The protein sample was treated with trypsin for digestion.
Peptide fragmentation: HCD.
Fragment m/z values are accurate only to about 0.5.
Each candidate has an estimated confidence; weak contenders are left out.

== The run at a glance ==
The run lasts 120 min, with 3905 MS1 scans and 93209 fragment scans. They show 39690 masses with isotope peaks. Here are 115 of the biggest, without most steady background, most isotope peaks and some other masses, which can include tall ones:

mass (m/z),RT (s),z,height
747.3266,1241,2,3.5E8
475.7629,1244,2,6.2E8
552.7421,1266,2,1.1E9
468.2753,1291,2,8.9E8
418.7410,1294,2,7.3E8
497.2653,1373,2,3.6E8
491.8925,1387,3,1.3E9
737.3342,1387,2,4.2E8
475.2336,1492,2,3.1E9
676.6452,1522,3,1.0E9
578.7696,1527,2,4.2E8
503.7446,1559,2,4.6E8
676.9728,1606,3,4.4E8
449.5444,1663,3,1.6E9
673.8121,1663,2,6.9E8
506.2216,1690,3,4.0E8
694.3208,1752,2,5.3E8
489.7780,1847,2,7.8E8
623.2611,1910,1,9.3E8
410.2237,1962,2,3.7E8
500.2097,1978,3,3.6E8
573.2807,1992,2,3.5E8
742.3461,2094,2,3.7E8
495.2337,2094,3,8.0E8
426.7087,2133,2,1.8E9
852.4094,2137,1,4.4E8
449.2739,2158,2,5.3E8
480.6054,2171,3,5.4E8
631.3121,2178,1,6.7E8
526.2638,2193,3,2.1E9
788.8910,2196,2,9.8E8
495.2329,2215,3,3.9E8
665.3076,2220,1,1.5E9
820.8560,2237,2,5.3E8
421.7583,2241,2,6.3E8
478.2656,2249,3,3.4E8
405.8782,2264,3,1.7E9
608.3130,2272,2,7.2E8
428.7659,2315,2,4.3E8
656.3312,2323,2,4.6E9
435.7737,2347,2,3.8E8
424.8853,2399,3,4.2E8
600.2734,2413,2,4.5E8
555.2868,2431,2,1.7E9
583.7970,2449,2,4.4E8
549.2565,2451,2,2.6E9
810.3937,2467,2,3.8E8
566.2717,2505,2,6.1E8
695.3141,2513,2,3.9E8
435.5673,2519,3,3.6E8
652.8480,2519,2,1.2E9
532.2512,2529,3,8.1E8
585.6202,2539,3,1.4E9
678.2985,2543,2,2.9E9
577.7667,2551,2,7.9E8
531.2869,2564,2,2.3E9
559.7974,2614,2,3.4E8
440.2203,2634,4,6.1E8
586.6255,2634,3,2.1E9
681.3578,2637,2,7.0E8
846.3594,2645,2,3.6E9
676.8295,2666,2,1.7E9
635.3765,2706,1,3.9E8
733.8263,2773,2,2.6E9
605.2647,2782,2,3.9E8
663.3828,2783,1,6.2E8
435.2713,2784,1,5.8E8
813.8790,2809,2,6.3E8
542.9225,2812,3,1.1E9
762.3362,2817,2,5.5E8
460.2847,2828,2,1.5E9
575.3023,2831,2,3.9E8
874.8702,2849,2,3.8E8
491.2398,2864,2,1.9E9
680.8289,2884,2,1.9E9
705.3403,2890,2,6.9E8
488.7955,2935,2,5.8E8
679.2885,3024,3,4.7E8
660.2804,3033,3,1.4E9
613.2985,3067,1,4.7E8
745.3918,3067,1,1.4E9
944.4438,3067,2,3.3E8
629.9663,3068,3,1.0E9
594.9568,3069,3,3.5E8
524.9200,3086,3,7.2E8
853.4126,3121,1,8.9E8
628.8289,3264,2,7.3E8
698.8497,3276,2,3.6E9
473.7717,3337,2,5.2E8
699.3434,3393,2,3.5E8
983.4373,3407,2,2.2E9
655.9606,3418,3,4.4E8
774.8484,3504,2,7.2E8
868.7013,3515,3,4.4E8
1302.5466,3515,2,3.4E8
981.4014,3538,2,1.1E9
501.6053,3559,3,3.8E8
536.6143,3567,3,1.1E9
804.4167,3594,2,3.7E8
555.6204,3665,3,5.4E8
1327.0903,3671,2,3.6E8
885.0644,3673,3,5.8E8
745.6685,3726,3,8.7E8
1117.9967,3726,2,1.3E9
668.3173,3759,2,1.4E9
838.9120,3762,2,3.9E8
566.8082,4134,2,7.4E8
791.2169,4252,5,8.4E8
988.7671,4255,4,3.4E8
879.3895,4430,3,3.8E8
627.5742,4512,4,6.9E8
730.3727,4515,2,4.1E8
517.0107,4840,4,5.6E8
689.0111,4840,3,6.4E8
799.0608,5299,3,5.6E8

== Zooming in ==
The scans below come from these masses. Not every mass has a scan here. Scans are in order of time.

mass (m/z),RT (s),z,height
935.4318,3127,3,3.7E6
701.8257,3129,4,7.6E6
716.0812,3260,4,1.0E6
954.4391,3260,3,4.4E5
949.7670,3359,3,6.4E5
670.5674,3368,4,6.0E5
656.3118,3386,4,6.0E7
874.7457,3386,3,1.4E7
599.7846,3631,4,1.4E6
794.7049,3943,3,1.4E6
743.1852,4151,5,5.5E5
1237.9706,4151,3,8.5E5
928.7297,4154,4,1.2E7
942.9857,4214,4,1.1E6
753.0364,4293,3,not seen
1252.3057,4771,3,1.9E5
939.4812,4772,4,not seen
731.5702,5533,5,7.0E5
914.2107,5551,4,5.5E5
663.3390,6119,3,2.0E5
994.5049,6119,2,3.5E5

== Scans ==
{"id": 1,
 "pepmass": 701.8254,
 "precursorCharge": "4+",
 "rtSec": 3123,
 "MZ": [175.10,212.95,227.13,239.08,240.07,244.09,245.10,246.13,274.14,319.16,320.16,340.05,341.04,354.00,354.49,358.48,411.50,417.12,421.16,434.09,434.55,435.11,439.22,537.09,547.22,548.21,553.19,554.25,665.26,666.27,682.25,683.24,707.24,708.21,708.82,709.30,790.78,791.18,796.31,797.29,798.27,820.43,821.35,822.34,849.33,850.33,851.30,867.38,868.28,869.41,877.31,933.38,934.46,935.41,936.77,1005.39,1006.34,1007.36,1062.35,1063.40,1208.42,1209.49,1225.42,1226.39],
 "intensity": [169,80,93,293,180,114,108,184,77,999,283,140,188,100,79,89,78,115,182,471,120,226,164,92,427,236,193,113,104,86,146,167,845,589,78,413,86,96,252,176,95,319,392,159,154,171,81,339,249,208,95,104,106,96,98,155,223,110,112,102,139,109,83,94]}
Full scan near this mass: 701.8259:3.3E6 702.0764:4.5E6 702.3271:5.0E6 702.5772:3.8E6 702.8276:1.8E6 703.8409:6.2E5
Peaks accounted for:
- 319.16: y3
- 707.24: y6
- 434.09: y4
- 547.22: y5
- 867.38: b8
- 820.43: y7
- 239.08: b2
- 796.31: b7
- 553.19: b5
- 421.16: b4-H2O
- 175.10: y1
- 439.22: b4
- 1005.39: y17++
- 849.33: b8-H2O
- 682.25: b6
- 340.05: b3
- 417.12: y4-NH3
- 244.09: y2-H2O
- 665.26: b6-NH3
- 933.38: y8
- 1225.42: y10
- 354.49: y6++
- 274.14: y5++
Proposed sequence: HTTVNENAPDQKDEYELLC[+57.0215]LDGSR, firm, 99%

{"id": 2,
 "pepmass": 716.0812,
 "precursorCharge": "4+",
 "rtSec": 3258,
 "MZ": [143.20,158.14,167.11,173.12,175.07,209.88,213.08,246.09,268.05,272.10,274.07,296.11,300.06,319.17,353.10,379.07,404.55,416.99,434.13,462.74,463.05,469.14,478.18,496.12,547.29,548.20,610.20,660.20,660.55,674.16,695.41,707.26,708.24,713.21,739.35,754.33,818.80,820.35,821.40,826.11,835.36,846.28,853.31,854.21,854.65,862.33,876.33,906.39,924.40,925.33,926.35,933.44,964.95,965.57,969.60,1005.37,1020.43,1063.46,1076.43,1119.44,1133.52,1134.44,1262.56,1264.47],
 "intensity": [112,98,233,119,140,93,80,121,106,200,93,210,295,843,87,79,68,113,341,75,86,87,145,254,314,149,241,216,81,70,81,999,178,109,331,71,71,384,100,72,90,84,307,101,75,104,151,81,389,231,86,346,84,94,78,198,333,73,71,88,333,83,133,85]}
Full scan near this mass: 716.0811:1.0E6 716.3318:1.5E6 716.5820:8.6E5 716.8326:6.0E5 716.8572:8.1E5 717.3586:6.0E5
Peaks accounted for:
- 707.26: y6
- 319.17: y3
- 924.40: b8
- 820.35: y7
- 933.44: y8
- 434.13: y4
- 739.35: b6
- 547.29: y5
- 853.31: b7
- 496.12: b4
- 610.20: b5
- 167.11: a1
- 925.33: b8 13C
- 296.11: b2
- 1005.37: y17++
- 708.24: y6 13C
- 548.20: y5 13C
- 478.18: b4-H2O
- 175.07: y1
- 268.05: a2
- 854.21: b7 13C
- 821.40: y7 13C
- 158.14: y1-NH3
- 274.07: y5++
- 835.36: b7-H2O
- 1119.44: b10-NH3
- 1264.47: b11
- 964.95: b16++
- 906.39: b8-H2O
- 379.07: b3-H2O
- 969.60: y16++
- 462.74: b8++
- 754.33: b13++
- 818.80: b14++
Proposed sequence: H[+57.0215]TTVNENAPDQKDEYELLC[+57.0215]LDGSR, speculative, 35%; [+57.0215]-HTTVNENAPDQKDEYELLC[+57.0215]LDGSR, speculative, 35%; none of these, speculative, 30%
Same sequence; the site is what is uncertain.

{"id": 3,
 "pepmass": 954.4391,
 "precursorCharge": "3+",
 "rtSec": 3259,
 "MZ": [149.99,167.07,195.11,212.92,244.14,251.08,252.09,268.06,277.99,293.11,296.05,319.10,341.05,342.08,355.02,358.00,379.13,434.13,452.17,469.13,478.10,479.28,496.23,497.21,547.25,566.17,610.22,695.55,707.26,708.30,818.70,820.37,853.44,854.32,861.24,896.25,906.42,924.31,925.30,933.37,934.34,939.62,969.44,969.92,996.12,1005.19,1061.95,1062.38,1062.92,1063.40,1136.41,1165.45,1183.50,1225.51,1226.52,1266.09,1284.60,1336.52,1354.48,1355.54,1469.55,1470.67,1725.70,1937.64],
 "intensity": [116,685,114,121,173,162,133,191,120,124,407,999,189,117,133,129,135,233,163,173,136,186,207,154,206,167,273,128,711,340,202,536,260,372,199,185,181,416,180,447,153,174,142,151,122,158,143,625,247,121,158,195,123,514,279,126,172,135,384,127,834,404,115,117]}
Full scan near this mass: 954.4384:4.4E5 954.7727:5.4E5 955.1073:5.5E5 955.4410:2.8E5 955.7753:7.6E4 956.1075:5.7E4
Relative to scan 1, the neutral mass is about 57.02 Da heavier. Recurring here: scan 1's y3, y4, y5, y6, y7, y8, y10 and y17++. Moved by the same mass: that scan's b2 to 296.05, b4 to 496.23, b5 to 610.22, b7 to 853.44, b8 to 924.31.
Peaks accounted for:
- 319.10: y3
- 1469.55: y12
- 707.26: y6
- 167.07: a1
- 1062.38: y9
- 820.37: y7
- 1225.51: y10
- 933.37: y8
- 924.31: b8
- 296.05: b2
- 1470.67: y12 13C
- 1354.48: y11
- 854.32: y14-H2O++
- 708.30: y6 13C
- 1226.52: y10 13C
- 610.22: b5
- 853.44: b7
- 434.13: y4
- 496.23: b4
- 547.25: y5
- 818.70: b14++
- 268.06: a2
- 906.42: b8-H2O
- 925.30: b8 13C
- 244.14: y2-H2O
- 1005.19: y17++
- 1136.41: b10
- 934.34: y8 13C
- 969.92: y16++
- 1061.95: y18++
- 478.10: b4-H2O
- 379.13: b3-H2O
- 1336.52: y11-H2O
- 1355.54: y11 13C
- 1183.50: y20++
- 996.12: y17-H2O++
- 277.99: b2-H2O
- 1725.70: y14
Proposed sequence: H[+57.0215]TTVNENAPDQKDEYELLC[+57.0215]LDGSR, tentative, 60%; [+57.0215]-HTTVNENAPDQKDEYELLC[+57.0215]LDGSR, speculative, 30%
Same sequence; the site is what is uncertain.

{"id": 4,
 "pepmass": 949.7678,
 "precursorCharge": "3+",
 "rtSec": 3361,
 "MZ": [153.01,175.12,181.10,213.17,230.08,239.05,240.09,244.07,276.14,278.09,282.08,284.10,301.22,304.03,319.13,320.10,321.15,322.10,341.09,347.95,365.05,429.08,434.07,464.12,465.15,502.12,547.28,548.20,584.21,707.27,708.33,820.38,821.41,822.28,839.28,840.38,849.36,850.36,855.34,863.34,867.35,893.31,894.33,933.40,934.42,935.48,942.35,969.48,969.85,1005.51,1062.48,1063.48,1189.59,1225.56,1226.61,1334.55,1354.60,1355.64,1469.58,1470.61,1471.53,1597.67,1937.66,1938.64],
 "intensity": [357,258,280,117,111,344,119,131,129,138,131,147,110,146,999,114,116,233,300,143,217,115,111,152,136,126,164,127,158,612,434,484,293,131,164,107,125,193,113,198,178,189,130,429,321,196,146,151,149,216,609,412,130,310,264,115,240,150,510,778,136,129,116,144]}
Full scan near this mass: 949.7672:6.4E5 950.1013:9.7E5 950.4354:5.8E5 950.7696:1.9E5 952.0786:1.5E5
Compared with scan 1, this peptide measures about 43.01 Da heavier. The peaks in common include scan 1's y1, y3, y4, y5, y6, y7, y8 and y10. Moved by the same mass: scan 1's b2 to 282.08, b7 to 839.28.
Peaks accounted for:
- 319.13: y3
- 707.27: y6
- 1062.48: y9
- 1469.58: y12
- 820.38: y7
- 933.40: y8
- 1063.48: y9 13C
- 153.01: a1
- 934.42: y8 13C
- 1225.56: y10
- 821.41: y7 13C
- 181.10: b1
- 1226.61: y10 13C
- 175.12: y1
- 1354.60: y11
- 365.05: b3-H2O
- 863.34: y14++
- 893.31: b15++ or b8-NH3
- 547.28: y5
- 839.28: b7
- 464.12: b4-H2O
- 969.48: y16++
- 1355.64: y11 13C
- 244.07: y2-H2O
- 282.08: b2
- 1597.67: y13
- 1334.55: y23++
- 434.07: y4
- 301.22: y3-H2O
- 840.38: b7 13C
Proposed sequence: [+43.0058]-HTTVNENAPDQKDEYELLC[+57.0215]LDGSR, tentative, 55%; none of these, tentative, 45%

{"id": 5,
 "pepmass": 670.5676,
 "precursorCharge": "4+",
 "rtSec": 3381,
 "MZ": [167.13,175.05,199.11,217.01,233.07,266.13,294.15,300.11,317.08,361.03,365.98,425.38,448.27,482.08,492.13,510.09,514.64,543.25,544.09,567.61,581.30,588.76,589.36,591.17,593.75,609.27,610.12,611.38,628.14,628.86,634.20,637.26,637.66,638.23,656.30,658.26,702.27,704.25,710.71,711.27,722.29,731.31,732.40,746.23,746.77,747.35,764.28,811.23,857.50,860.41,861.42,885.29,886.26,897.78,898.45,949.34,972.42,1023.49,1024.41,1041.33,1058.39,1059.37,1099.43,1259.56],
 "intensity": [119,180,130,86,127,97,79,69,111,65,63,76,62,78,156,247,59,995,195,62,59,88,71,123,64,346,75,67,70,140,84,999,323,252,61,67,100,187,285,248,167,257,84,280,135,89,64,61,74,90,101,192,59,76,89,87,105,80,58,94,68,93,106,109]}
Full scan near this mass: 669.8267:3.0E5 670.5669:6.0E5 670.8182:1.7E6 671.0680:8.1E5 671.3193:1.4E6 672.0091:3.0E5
Peaks accounted for:
- 637.26: y11++
- 543.25: y5
- 609.27: b5
- 710.71: y12++
- 746.23: y13++
- 510.09: b4
- 544.09: y5 13C
- 885.29: b7
- 704.25: b6-H2O or b12++
- 175.05: y1
- 722.29: b6
- 492.13: b4-H2O or y13-H2O+++
- 591.17: b5-H2O
- 317.08: y3
- 1259.56: b11
- 972.42: b8
- 1041.33: b9-H2O
- 1059.37: b9
- 588.76: y10++
- 482.08: a4
- 897.78: y16++
- 425.38: y11+++
- 610.12: b5 13C
- 300.11: y3-NH3
- 1058.39: y9-NH3
- 658.26: y6
- 811.23: y14++
- 581.30: a5
- 886.26: b7 13C
Proposed sequence: [+57.0215]-EDAHVLYSSEAFPTNFRDPEAAR, speculative, 30%; EDAH[+57.0215]VLYSSEAFPTNFRDPEAAR, speculative, 20%; ED[+57.0215]AHVLYSSEAFPTNFRDPEAAR, speculative, 10%; E[+57.0215]DAHVLYSSEAFPTNFRDPEAAR, speculative, 10%; none of these, speculative, 30%
Same sequence; the site is what is uncertain.

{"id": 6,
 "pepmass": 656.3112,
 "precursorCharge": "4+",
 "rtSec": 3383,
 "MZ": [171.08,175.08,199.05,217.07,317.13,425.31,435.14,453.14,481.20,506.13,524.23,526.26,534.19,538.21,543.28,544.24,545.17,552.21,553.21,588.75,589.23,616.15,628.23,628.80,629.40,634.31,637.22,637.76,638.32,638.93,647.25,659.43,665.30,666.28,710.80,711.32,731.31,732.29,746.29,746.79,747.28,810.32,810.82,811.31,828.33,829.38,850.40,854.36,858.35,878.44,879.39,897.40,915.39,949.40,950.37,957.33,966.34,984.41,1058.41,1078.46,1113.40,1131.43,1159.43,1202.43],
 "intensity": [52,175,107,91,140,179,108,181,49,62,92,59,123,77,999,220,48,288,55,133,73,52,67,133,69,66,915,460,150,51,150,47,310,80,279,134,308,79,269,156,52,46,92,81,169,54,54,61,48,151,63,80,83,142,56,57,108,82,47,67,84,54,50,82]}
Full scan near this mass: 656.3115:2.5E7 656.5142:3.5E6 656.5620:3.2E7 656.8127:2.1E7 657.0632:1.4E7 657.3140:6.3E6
Peaks accounted for:
- 543.28: y5
- 637.22: y11++
- 665.30: b6
- 552.21: b5
- 710.80: y12++
- 746.29: y13++
- 544.24: y5 13C
- 453.14: b4
- 425.31: y11+++
- 175.08: y1
- 828.33: b7
- 647.25: b6-H2O
- 317.13: y3
- 588.75: y10++
- 628.80: y11-NH3++ or y11-H2O++
- 534.19: b5-H2O
- 435.14: b4-H2O
- 810.82: y14++
- 524.23: a5
- 217.07: a2
- 1113.40: b10-H2O
- 915.39: b8
- 984.41: b9-H2O
- 1202.43: b11
- 666.28: b6 13C
- 897.40: b8-H2O
- 538.21: y9++
- 854.36: y15++
- 526.26: y5-NH3
- 553.21: b5 13C
- 1131.43: b10
- 829.38: b7 13C
- 1159.43: y10-NH3
- 481.20: y8++
- 1058.41: y9-NH3
- 810.32: b7-H2O
Proposed sequence: EDAHVLYSSEAFPTNFRDPEAAR, firm, 99%

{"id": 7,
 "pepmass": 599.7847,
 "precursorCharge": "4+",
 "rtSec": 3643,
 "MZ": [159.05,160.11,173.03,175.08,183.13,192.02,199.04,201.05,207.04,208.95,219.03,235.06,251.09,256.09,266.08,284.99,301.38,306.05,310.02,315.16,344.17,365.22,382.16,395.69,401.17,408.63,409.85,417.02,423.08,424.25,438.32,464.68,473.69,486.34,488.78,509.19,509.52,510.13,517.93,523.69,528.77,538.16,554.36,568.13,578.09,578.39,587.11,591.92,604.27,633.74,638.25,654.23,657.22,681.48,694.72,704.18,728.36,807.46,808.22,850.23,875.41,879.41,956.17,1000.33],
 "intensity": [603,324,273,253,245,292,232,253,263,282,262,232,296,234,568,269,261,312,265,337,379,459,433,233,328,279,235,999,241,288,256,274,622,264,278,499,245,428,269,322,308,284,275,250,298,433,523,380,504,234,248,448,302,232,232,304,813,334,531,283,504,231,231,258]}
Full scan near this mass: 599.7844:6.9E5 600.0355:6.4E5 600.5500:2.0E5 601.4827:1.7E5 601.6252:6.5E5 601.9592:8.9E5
Peaks accounted for: none made
Proposed sequence: no peptide assigned

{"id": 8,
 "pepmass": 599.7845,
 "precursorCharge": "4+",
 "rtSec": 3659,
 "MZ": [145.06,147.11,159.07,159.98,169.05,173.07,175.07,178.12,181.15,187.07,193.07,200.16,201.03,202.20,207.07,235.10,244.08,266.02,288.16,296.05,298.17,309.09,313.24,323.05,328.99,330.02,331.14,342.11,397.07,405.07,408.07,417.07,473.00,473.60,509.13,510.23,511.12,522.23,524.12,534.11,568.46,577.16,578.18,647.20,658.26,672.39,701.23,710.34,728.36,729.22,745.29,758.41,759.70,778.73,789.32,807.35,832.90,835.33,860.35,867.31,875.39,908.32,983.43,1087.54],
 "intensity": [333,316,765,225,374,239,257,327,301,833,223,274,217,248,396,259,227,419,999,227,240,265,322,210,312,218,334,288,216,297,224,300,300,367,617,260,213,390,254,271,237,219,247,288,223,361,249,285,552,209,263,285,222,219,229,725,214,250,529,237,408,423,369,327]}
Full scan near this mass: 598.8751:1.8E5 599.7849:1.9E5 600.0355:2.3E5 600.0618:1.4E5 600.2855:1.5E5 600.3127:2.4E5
Peaks accounted for:
- 509.13: b9++
- 728.36: y6
- 266.02: b2
- 875.39: y7
- 473.60: b8++
- 147.11: y1
- 417.07: b7++
- 647.20: y11++
- 710.34: y6-H2O
- 835.33: b15++
- 298.17: b5++
- 577.16: b5-H2O
- 832.90: y15++
- 729.22: y6 13C
Proposed sequence: [+57.0215]-AHVDDHTLASSNTDFAFSLYK, tentative, 50%; AH[+57.0215]VDDHTLASSNTDFAFSLYK, speculative, 20%; none of these, speculative, 30%
Same sequence; the site is what is uncertain.

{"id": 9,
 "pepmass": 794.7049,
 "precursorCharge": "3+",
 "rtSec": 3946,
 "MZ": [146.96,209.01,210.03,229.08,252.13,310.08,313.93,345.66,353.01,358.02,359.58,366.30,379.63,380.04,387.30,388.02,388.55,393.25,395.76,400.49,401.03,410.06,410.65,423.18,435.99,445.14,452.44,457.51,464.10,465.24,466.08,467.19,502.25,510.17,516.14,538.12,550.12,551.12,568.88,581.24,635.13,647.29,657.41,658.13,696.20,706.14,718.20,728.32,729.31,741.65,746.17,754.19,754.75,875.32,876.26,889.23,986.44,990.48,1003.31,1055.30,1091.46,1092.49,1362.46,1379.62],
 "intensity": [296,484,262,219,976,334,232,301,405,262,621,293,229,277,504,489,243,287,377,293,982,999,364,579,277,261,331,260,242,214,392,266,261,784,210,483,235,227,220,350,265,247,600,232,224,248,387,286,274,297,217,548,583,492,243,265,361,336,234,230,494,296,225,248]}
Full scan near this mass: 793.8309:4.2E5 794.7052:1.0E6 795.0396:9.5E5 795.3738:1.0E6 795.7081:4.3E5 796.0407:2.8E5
Peaks accounted for:
- 410.06: b7++
- 252.13: b2
- 510.17: y4
- 359.58: b6++
- 657.41: y5
- 754.75: b14++
- 423.18: y3
- 1091.46: y9
- 875.32: y7
- 466.08: b4
- 718.20: b6
- 581.24: b5
- 990.48: y8
- 310.08: y2
- 1092.49: y9 13C
- 146.96: y1
- 393.25: b11+++
- 728.32: y6
- 502.25: b9++
- 1379.62: y12
- 647.29: y11++
- 876.26: y7 13C
- 1003.31: b9
Proposed sequence: [+43.0058]-AHVDDHTLASSNTDFAFSLYK, good, 85%; none of these, speculative, 15%

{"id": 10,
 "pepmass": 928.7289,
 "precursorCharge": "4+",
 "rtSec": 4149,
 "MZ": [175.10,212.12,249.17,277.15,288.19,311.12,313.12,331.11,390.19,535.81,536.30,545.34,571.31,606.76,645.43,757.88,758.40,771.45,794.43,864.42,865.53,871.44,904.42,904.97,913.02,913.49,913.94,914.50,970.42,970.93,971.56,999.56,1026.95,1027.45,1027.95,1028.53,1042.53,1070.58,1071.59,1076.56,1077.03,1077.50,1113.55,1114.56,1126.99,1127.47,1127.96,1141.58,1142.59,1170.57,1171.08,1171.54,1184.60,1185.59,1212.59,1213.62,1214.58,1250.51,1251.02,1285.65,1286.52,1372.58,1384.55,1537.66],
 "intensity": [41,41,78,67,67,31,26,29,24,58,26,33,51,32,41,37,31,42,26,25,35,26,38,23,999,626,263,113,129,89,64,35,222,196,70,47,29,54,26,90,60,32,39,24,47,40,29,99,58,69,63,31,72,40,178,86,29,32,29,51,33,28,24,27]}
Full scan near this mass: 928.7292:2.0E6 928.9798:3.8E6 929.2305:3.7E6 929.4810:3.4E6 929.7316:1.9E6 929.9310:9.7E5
Peaks accounted for:
- 913.02: y15++
- 1026.95: y17++
- 1212.59: b11
- 970.42: y16++
- 1141.58: b10
- 1076.56: y18++
- 1213.62: b11 13C
- 249.17: a2
- 1170.57: y20++
- 288.19: y2
- 277.15: b2
- 535.81: b9++
- 1142.59: b10 13C
- 1070.58: b9
- 571.31: b10++
- 1126.99: y19++
- 771.45: y6
- 175.10: y1
- 645.43: b5
- 757.88: y12++
- 999.56: b8
- 545.34: y4
- 1250.51: y21++
- 1372.58: b12
- 1071.59: b9 13C
- 871.44: b7
- 864.42: y14++
- 390.19: b3
Proposed sequence: LYLVRPEQAAAC[+57.0215]STVLDPNVLVTC[+57.0215]NRPEQEIR, firm, 99%

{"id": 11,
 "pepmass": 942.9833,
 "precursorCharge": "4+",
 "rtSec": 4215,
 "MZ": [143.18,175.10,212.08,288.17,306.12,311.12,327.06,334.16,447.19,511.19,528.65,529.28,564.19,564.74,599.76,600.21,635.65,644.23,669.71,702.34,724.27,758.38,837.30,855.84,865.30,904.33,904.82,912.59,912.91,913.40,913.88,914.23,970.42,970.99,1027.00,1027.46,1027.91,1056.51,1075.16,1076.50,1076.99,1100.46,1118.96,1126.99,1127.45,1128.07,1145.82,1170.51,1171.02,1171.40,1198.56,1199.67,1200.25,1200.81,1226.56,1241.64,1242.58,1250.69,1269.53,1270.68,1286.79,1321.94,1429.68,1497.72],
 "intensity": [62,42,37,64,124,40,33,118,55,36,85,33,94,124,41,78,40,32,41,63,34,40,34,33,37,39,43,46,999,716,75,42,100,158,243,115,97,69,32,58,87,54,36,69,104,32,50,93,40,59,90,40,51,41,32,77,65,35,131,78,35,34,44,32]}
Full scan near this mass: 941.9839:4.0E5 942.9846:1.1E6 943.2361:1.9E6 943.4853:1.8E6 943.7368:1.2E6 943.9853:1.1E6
Against scan 10, this peptide measures about 57.02 Da heavier. Shared peaks include scan 10's y2, y15++, y16++, y17++, y18++, y19++, y20++ and y21++. Shifted by that mass, divided by the ion's charge: scan 10's b2 to 334.16, b3 to 447.19, b5 to 702.34, b8 to 1056.51, b9++ to 564.74.
Peaks accounted for:
- 912.91: y15++
- 1027.00: y17++
- 1269.53: b11
- 564.74: b9++
- 306.12: a2
- 334.16: b2
- 970.42: y16++
- 1170.51: y20++
- 1198.56: b10
- 1076.99: y18++
- 528.65: b8++
- 1270.68: b11 13C
- 1056.51: b8
- 1126.99: y19++
- 288.17: y2
- 702.34: b5
- 447.19: b3
- 1429.68: b12
- 175.10: y1
- 599.76: b10++
- 1199.67: b10 13C
- 1250.69: y21++
- 1497.72: y12-NH3
Proposed sequence: [+57.0215]-LYLVRPEQAAAC[+57.0215]STVLDPNVLVTC[+57.0215]NRPEQEIR, fair, 65%; none of these, speculative, 35%

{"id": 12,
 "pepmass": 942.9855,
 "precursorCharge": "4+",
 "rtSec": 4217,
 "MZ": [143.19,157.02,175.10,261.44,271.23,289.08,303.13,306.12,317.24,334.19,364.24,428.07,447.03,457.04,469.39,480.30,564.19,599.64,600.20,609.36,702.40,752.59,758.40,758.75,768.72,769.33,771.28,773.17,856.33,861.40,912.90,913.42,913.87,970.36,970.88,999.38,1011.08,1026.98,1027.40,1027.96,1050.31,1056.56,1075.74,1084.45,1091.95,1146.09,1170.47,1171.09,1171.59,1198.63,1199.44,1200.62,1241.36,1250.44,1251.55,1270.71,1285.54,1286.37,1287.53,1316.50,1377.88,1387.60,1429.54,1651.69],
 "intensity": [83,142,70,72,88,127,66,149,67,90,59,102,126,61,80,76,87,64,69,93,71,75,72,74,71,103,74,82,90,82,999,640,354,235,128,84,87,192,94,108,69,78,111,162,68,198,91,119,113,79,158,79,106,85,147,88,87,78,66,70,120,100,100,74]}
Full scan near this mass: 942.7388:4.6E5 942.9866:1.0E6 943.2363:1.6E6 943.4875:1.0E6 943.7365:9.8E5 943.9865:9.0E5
Relative to scan 10, the neutral mass is about 57.03 Da heavier. Shared peaks include that scan's y1, y6, y15++, y16++, y17++ and y21++. Moved by the same mass, divided by the ion's charge: that scan's b2 to 334.19, b3 to 447.03, b5 to 702.40, b8 to 1056.56, b9++ to 564.19.
Peaks accounted for:
- 912.90: y15++
- 970.36: y16++
- 1146.09: y30+++
- 1026.98: y17++
- 306.12: a2
- 1251.55: b11-H2O
- 157.02: y1-H2O
- 447.03: b3
- 1171.09: y20++
- 1429.54: b12
- 334.19: b2
- 271.23: y2-NH3
- 564.19: b9++
- 1285.54: y10-NH3
- 1250.44: y21++
- 143.19: a1
- 1198.63: b10
- 1056.56: b8
- 771.28: y6
- 758.75: b13++
- 702.40: b5
- 175.10: y1
Proposed sequence: [+57.0215]-LYLVRPEQAAAC[+57.0215]STVLDPNVLVTC[+57.0215]NRPEQEIR, fair, 65%; none of these, speculative, 35%

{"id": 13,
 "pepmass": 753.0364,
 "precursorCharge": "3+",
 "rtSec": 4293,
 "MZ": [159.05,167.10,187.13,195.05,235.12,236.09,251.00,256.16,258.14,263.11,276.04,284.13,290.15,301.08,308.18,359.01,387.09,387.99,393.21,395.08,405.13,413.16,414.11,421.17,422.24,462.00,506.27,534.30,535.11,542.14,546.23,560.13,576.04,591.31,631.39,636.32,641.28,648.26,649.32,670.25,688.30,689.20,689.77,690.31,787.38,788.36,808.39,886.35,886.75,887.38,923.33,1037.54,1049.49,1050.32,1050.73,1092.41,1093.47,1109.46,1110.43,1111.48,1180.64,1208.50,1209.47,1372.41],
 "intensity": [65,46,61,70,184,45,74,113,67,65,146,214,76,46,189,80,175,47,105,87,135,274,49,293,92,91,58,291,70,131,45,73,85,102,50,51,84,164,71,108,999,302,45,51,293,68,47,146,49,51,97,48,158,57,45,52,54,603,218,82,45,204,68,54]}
Peaks accounted for:
- 688.30: y5
- 1109.46: b10
- 689.20: y5 13C
- 787.38: y6
- 421.17: b4
- 534.30: b5
- 1110.43: b10 13C
- 1208.50: b11
- 308.18: b3
- 387.09: y3-H2O
- 648.26: b6
- 1049.49: y8
- 276.04: y2
- 886.35: y7
- 405.13: y3
- 670.25: y5-H2O
- 393.21: a4
- 591.31: y4
- 923.33: b8
- 422.24: b4 13C
- 290.15: b3-H2O
- 649.32: b6 13C
- 535.11: b5 13C
- 195.05: b2
- 788.36: y6 13C
- 1209.47: b11 13C
- 258.14: y2-H2O
- 159.05: Imm-W
- 506.27: a5
- 1050.32: y8 13C
- 1092.41: b10-NH3
- 631.39: b6-NH3
- 387.99: y3-H2O 13C
- 808.39: b7
- 167.10: a2
- 546.23: b10-H2O++
Proposed sequence: HGLILNC[+57.0215]DADVYVVPWEEK, firm, 99%

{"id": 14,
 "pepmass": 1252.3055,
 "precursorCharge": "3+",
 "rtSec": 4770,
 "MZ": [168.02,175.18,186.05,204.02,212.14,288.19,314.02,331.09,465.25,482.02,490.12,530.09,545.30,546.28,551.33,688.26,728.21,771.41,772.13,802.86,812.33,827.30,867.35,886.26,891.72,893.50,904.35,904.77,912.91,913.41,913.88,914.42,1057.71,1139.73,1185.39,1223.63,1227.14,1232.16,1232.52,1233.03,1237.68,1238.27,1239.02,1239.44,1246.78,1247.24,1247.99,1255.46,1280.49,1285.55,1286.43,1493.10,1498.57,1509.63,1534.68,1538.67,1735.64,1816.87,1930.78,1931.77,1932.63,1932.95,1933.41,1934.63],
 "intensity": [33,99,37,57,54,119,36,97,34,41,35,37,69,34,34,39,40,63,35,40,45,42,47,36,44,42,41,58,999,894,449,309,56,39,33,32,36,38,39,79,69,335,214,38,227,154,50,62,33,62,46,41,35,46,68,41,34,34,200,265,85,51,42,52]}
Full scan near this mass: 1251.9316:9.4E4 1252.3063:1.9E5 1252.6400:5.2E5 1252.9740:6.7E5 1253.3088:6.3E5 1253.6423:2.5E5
Peaks accounted for:
- 912.91: y15++
- 1931.77: b17 13C
- 1930.78: b17
- 288.19: y2
- 175.18: y1
- 545.30: y4
- 1237.68: b11-H2O
- 771.41: y6
- 1285.55: y10-NH3
- 688.26: b5
- 1227.14: b22++
Proposed sequence: [+43.0058]-LYLVRPEQAAAC[+57.0215]STVLDPNVLVTC[+57.0215]NRPEQEIR, speculative, 25%; none of these, fair, 75%

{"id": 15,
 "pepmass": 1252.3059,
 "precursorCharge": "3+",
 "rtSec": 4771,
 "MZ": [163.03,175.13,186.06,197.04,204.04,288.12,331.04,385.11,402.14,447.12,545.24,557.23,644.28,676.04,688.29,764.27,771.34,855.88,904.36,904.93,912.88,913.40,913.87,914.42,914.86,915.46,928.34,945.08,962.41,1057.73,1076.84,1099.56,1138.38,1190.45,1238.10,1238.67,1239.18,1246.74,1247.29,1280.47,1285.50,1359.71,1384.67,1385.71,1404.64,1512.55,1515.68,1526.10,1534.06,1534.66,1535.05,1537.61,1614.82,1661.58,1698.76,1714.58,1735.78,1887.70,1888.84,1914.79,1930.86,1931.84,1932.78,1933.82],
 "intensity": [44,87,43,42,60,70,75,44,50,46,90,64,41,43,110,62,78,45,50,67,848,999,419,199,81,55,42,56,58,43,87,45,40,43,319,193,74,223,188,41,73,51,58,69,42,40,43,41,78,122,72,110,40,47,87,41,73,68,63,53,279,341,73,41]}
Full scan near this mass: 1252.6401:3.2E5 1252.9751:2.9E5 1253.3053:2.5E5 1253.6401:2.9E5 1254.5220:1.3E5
Peaks accounted for: none made
Proposed sequence: unidentified

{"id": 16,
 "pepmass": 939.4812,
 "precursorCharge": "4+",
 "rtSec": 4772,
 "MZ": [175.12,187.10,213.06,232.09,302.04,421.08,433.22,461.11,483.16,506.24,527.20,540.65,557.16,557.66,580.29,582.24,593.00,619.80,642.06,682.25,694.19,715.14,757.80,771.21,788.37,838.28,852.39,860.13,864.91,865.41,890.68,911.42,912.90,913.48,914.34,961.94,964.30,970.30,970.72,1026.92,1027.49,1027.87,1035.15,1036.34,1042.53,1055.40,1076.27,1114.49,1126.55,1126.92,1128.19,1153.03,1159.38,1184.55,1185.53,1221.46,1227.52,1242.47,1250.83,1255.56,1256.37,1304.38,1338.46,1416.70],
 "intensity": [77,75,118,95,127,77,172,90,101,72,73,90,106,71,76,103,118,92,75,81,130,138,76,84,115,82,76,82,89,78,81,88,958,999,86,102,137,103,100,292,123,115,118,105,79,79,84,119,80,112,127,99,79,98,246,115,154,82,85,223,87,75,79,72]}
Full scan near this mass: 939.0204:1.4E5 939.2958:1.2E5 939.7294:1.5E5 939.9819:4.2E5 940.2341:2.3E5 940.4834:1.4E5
Relative to scan 10, this peptide measures about 43.01 Da heavier. Recurring here: scan 10's y1, y6, y12++, y15++, y16++, y17++, y19++ and y21++. Shifted by that mass, divided by the ion's charge: scan 10's b3 to 433.22, b8 to 1042.53, b9++ to 557.66, b10++ to 593.00, b11 to 1255.56.
Peaks accounted for:
- 912.90: y15++
- 1026.92: y17++
- 1255.56: b11
- 433.22: b3
- 593.00: b10++
- 1126.92: y19++
- 970.30: y16++
- 1184.55: b10 or y9-NH3
- 1256.37: b11 13C
- 1250.83: y21++
- 771.21: y6
- 1042.53: b8
- 175.12: y1
- 757.80: y12++
- 527.20: y4-H2O
- 557.66: b9++
Proposed sequence: [+43.0058]-LYLVRPEQAAAC[+57.0215]STVLDPNVLVTC[+57.0215]NRPEQEIR, fair, 75%; none of these, speculative, 25%

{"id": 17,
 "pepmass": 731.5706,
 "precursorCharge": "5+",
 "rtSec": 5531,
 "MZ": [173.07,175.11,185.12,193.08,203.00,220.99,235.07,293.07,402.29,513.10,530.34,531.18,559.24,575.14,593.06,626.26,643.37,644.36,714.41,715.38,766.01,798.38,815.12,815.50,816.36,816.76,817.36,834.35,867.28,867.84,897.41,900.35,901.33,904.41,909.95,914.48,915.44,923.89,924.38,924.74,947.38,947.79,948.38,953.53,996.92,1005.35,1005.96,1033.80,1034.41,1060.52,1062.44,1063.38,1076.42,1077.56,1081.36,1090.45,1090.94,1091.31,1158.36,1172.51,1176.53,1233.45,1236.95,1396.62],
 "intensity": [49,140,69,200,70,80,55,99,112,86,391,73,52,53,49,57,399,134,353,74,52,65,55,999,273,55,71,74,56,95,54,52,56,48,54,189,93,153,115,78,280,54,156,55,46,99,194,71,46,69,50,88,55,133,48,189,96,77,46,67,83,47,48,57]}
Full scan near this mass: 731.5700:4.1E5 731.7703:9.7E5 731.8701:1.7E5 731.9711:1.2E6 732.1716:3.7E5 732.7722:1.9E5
Peaks accounted for:
- 815.50: y7
- 643.37: y5
- 530.34: y4
- 714.41: y6
- 947.38: b9 or b24+++
- 914.48: y8
- 175.11: y1
- 644.36: y5 13C
- 1077.56: y9
- 402.29: y3
- 915.44: y8 13C
- 715.38: y6 13C
- 834.35: b8
- 531.18: y4 13C
- 203.00: b2
- 1060.52: y9-NH3
- 185.12: b2-H2O
- 798.38: y7-NH3
- 626.26: y5-NH3
- 575.14: b6-H2O
- 593.06: b6
Proposed sequence: DSADGFLKIPSKM[+57.0215]DFELYLGYEYVTALQNLR, speculative, 20%; DSADGFLKIPSKMDFELYLGYE[+57.0215]YVTALQNLR, speculative, 10%; none of these, fair, 70%
Same sequence; the site is what is uncertain.

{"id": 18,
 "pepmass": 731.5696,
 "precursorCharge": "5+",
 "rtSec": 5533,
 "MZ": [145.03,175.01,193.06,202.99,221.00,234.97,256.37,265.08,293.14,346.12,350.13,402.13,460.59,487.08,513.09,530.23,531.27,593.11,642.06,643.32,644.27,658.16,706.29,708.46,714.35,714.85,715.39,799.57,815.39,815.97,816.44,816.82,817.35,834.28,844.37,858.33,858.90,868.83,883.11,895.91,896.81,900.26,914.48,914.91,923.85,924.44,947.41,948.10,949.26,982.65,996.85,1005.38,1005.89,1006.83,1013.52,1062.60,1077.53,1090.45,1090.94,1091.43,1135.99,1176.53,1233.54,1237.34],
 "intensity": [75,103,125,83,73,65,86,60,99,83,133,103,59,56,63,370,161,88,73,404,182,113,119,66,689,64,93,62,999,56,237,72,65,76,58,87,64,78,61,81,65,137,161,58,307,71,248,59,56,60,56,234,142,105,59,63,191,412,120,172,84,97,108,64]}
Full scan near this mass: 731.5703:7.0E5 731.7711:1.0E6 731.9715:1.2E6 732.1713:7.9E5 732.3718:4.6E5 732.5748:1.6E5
Peaks accounted for:
- 815.39: y7
- 714.35: y6
- 643.32: y5
- 530.23: y4
- 947.41: b9
- 1077.53: y9
- 644.27: y5 13C
- 531.27: y4 13C
- 914.48: y8
- 706.29: b7
- 175.01: y1
- 402.13: y3
- 593.11: b6
- 202.99: b2
- 834.28: b8
Proposed sequence: DSADGFLKIPSKM[+57.0215]DFELYLGYEYVTALQNLR, speculative, 20%; DSADGFLKIPSKMDFELYLGYE[+57.0215]YVTALQNLR, speculative, 10%; none of these, fair, 70%
Same sequence; the site is what is uncertain.

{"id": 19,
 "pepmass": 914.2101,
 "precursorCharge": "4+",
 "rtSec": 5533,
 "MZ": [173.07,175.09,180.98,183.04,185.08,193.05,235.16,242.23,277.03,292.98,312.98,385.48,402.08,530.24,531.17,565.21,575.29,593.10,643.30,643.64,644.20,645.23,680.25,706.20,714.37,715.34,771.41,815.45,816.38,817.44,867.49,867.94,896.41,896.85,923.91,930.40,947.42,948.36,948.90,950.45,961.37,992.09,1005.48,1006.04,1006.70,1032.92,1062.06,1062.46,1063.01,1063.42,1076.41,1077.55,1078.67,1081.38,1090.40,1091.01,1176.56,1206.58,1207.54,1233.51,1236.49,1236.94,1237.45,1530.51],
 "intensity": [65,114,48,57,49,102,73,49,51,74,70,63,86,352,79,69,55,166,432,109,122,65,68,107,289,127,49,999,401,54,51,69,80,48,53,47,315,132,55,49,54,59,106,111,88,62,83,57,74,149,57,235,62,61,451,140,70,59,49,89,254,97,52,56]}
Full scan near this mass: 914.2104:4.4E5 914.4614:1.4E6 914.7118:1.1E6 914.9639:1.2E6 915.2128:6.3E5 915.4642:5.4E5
Peaks accounted for: none made
Proposed sequence: unassigned

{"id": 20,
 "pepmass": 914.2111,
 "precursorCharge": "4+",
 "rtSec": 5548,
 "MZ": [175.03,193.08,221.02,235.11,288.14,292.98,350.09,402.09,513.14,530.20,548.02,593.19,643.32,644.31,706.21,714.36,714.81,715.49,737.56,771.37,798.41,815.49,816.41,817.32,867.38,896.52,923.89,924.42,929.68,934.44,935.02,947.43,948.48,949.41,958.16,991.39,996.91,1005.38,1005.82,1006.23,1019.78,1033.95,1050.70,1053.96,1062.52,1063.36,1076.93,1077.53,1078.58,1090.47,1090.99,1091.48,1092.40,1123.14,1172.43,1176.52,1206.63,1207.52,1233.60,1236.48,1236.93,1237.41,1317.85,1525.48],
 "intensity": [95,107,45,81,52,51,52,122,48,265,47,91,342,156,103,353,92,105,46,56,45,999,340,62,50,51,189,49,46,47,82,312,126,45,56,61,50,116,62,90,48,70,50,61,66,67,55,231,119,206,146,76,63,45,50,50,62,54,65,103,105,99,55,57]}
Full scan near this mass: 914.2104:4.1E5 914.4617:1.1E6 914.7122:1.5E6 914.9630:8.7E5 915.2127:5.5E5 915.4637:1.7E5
Peaks accounted for: none made
Proposed sequence: none found

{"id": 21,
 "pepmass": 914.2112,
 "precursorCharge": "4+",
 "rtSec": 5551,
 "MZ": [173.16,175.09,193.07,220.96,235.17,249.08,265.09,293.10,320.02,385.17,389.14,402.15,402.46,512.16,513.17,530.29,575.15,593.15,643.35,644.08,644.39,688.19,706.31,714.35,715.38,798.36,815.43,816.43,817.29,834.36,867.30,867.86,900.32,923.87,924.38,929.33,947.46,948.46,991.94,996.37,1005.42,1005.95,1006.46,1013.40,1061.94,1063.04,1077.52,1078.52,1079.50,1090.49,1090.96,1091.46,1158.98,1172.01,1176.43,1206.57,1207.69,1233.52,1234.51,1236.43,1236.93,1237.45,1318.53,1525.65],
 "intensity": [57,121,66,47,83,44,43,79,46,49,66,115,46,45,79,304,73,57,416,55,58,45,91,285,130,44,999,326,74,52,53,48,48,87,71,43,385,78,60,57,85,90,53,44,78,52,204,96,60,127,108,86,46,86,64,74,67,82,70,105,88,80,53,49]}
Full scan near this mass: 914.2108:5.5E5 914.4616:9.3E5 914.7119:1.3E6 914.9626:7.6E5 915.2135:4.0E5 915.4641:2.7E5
Peaks accounted for:
- 815.43: y7
- 643.35: y5
- 947.46: b9
- 816.43: y7 13C
- 530.29: y4
- 714.35: y6
- 1077.52: y9
- 715.38: y6 13C
- 175.09: y1
- 402.15: y3
- 1078.52: y9 13C
- 706.31: b7
- 513.17: y4-NH3
- 948.46: b9 13C
- 1206.57: y10
- 575.15: b6-H2O
- 1207.69: y10 13C
- 389.14: b4
- 593.15: b6
- 834.36: b8
- 385.17: y3-NH3
- 688.19: b7-H2O
- 512.16: y4-H2O
- 798.36: y7-NH3
Proposed sequence: DSADGFLKIPSKM[+57.0215]DFELYLGYEYVTALQNLR, speculative, 20%; DSADGFLKIPSKMD[+57.0215]FELYLGYEYVTALQNLR, speculative, 5%; none of these, fair, 75%
Same sequence; the site is what is uncertain.

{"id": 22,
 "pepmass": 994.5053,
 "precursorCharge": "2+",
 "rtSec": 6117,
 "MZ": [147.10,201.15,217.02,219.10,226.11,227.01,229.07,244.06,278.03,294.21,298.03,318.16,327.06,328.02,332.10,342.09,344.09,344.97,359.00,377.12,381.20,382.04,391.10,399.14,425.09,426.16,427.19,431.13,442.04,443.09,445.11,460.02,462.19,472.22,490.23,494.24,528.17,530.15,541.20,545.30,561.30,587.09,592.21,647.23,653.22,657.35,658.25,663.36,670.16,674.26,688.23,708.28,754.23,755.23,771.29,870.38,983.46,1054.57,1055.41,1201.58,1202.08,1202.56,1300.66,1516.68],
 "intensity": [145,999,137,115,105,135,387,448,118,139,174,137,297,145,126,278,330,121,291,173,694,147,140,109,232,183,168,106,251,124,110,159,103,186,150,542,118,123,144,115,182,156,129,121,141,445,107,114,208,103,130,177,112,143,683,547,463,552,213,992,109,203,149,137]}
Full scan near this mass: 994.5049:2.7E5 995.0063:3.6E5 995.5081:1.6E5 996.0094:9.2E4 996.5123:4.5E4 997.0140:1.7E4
Peaks accounted for:
- 201.15: a2
- 1201.58: y10
- 381.20: y3
- 771.29: y6
- 1054.57: y9
- 870.38: y7
- 494.24: y4
- 983.46: y8
- 657.35: y5
- 229.07: b2
- 344.09: b3
- 1055.41: y9 13C
- 670.16: b6-H2O
- 472.22: b4
- 587.09: b5
- 1300.66: y11
- 382.04: y3 13C
- 147.10: y1
- 294.21: y2
- 1516.68: y13
- 688.23: b6
- 754.23: y6-NH3
- 658.25: y5 13C
Proposed sequence: DLDQDTVFALVNYISFK, firm, 99%

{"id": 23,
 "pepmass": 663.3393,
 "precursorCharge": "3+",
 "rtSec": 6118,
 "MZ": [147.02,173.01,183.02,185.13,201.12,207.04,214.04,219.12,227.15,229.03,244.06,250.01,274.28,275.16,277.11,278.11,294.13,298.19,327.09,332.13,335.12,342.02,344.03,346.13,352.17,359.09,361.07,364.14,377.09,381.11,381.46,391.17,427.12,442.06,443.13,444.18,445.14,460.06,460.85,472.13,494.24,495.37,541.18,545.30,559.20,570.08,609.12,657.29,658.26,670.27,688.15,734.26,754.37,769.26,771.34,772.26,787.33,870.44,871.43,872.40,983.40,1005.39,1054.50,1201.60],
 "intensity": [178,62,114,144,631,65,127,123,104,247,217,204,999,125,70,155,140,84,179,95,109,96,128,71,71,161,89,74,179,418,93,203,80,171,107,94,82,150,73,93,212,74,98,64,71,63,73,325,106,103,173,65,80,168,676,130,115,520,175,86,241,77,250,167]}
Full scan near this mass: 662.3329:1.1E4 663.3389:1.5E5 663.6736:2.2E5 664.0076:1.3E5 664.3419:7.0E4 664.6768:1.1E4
Same neutral mass as scan 22, at another charge and at about the same time. Shared peaks include that scan's y3, y4, y5, y6, y7, y8, y9 and y10.
Peaks accounted for:
- 771.34: y6
- 201.12: a2
- 870.44: y7
- 381.11: y3
- 657.29: y5
- 1054.50: y9
- 229.03: b2
- 983.40: y8
- 494.24: y4
- 147.02: y1
- 871.43: y7 13C
- 688.15: b6
- 769.26: b7-H2O
- 1201.60: y10
- 294.13: y2
- 772.26: y6 13C
- 344.03: b3
- 787.33: b7
- 658.26: y5 13C
- 670.27: b6-H2O
- 472.13: b4
- 1005.39: b9
- 495.37: y4 13C
- 364.14: y3-NH3
- 609.12: b11++
- 559.20: a5
- 277.11: y2-NH3
- 570.08: b5-NH3
Proposed sequence: DLDQDTVFALVNYISFK, firm, 99%

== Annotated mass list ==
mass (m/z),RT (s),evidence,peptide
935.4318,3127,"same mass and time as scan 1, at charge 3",HTTVNENAPDQKDEYELLC[+57.0215]LDGSR
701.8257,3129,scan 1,HTTVNENAPDQKDEYELLC[+57.0215]LDGSR
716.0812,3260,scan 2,H[+57.0215]TTVNENAPDQKDEYELLC[+57.0215]LDGSR (only a guess)
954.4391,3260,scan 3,H[+57.0215]TTVNENAPDQKDEYELLC[+57.0215]LDGSR (site uncertain)
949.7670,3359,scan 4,[+43.0058]-HTTVNENAPDQKDEYELLC[+57.0215]LDGSR (uncertain)
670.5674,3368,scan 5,[+57.0215]-EDAHVLYSSEAFPTNFRDPEAAR (only a guess)
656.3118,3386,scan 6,EDAHVLYSSEAFPTNFRDPEAAR
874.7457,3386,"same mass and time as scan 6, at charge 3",EDAHVLYSSEAFPTNFRDPEAAR
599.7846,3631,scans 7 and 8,[+57.0215]-AHVDDHTLASSNTDFAFSLYK (uncertain)
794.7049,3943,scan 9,[+43.0058]-AHVDDHTLASSNTDFAFSLYK
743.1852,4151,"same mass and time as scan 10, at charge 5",LYLVRPEQAAAC[+57.0215]STVLDPNVLVTC[+57.0215]NRPEQEIR
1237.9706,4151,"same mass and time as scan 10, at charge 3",LYLVRPEQAAAC[+57.0215]STVLDPNVLVTC[+57.0215]NRPEQEIR
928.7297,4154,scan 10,LYLVRPEQAAAC[+57.0215]STVLDPNVLVTC[+57.0215]NRPEQEIR
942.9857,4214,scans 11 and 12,[+57.0215]-LYLVRPEQAAAC[+57.0215]STVLDPNVLVTC[+57.0215]NRPEQEIR (uncertain)
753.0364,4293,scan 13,HGLILNC[+57.0215]DADVYVVPWEEK
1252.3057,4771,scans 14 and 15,[+43.0058]-LYLVRPEQAAAC[+57.0215]STVLDPNVLVTC[+57.0215]NRPEQEIR (only a guess)
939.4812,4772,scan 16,[+43.0058]-LYLVRPEQAAAC[+57.0215]STVLDPNVLVTC[+57.0215]NRPEQEIR (uncertain)
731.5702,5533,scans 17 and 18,DSADGFLKIPSKM[+57.0215]DFELYLGYEYVTALQNLR (only a guess)
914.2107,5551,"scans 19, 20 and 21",DSADGFLKIPSKM[+57.0215]DFELYLGYEYVTALQNLR (only a guess)
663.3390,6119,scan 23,DLDQDTVFALVNYISFK
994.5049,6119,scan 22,DLDQDTVFALVNYISFK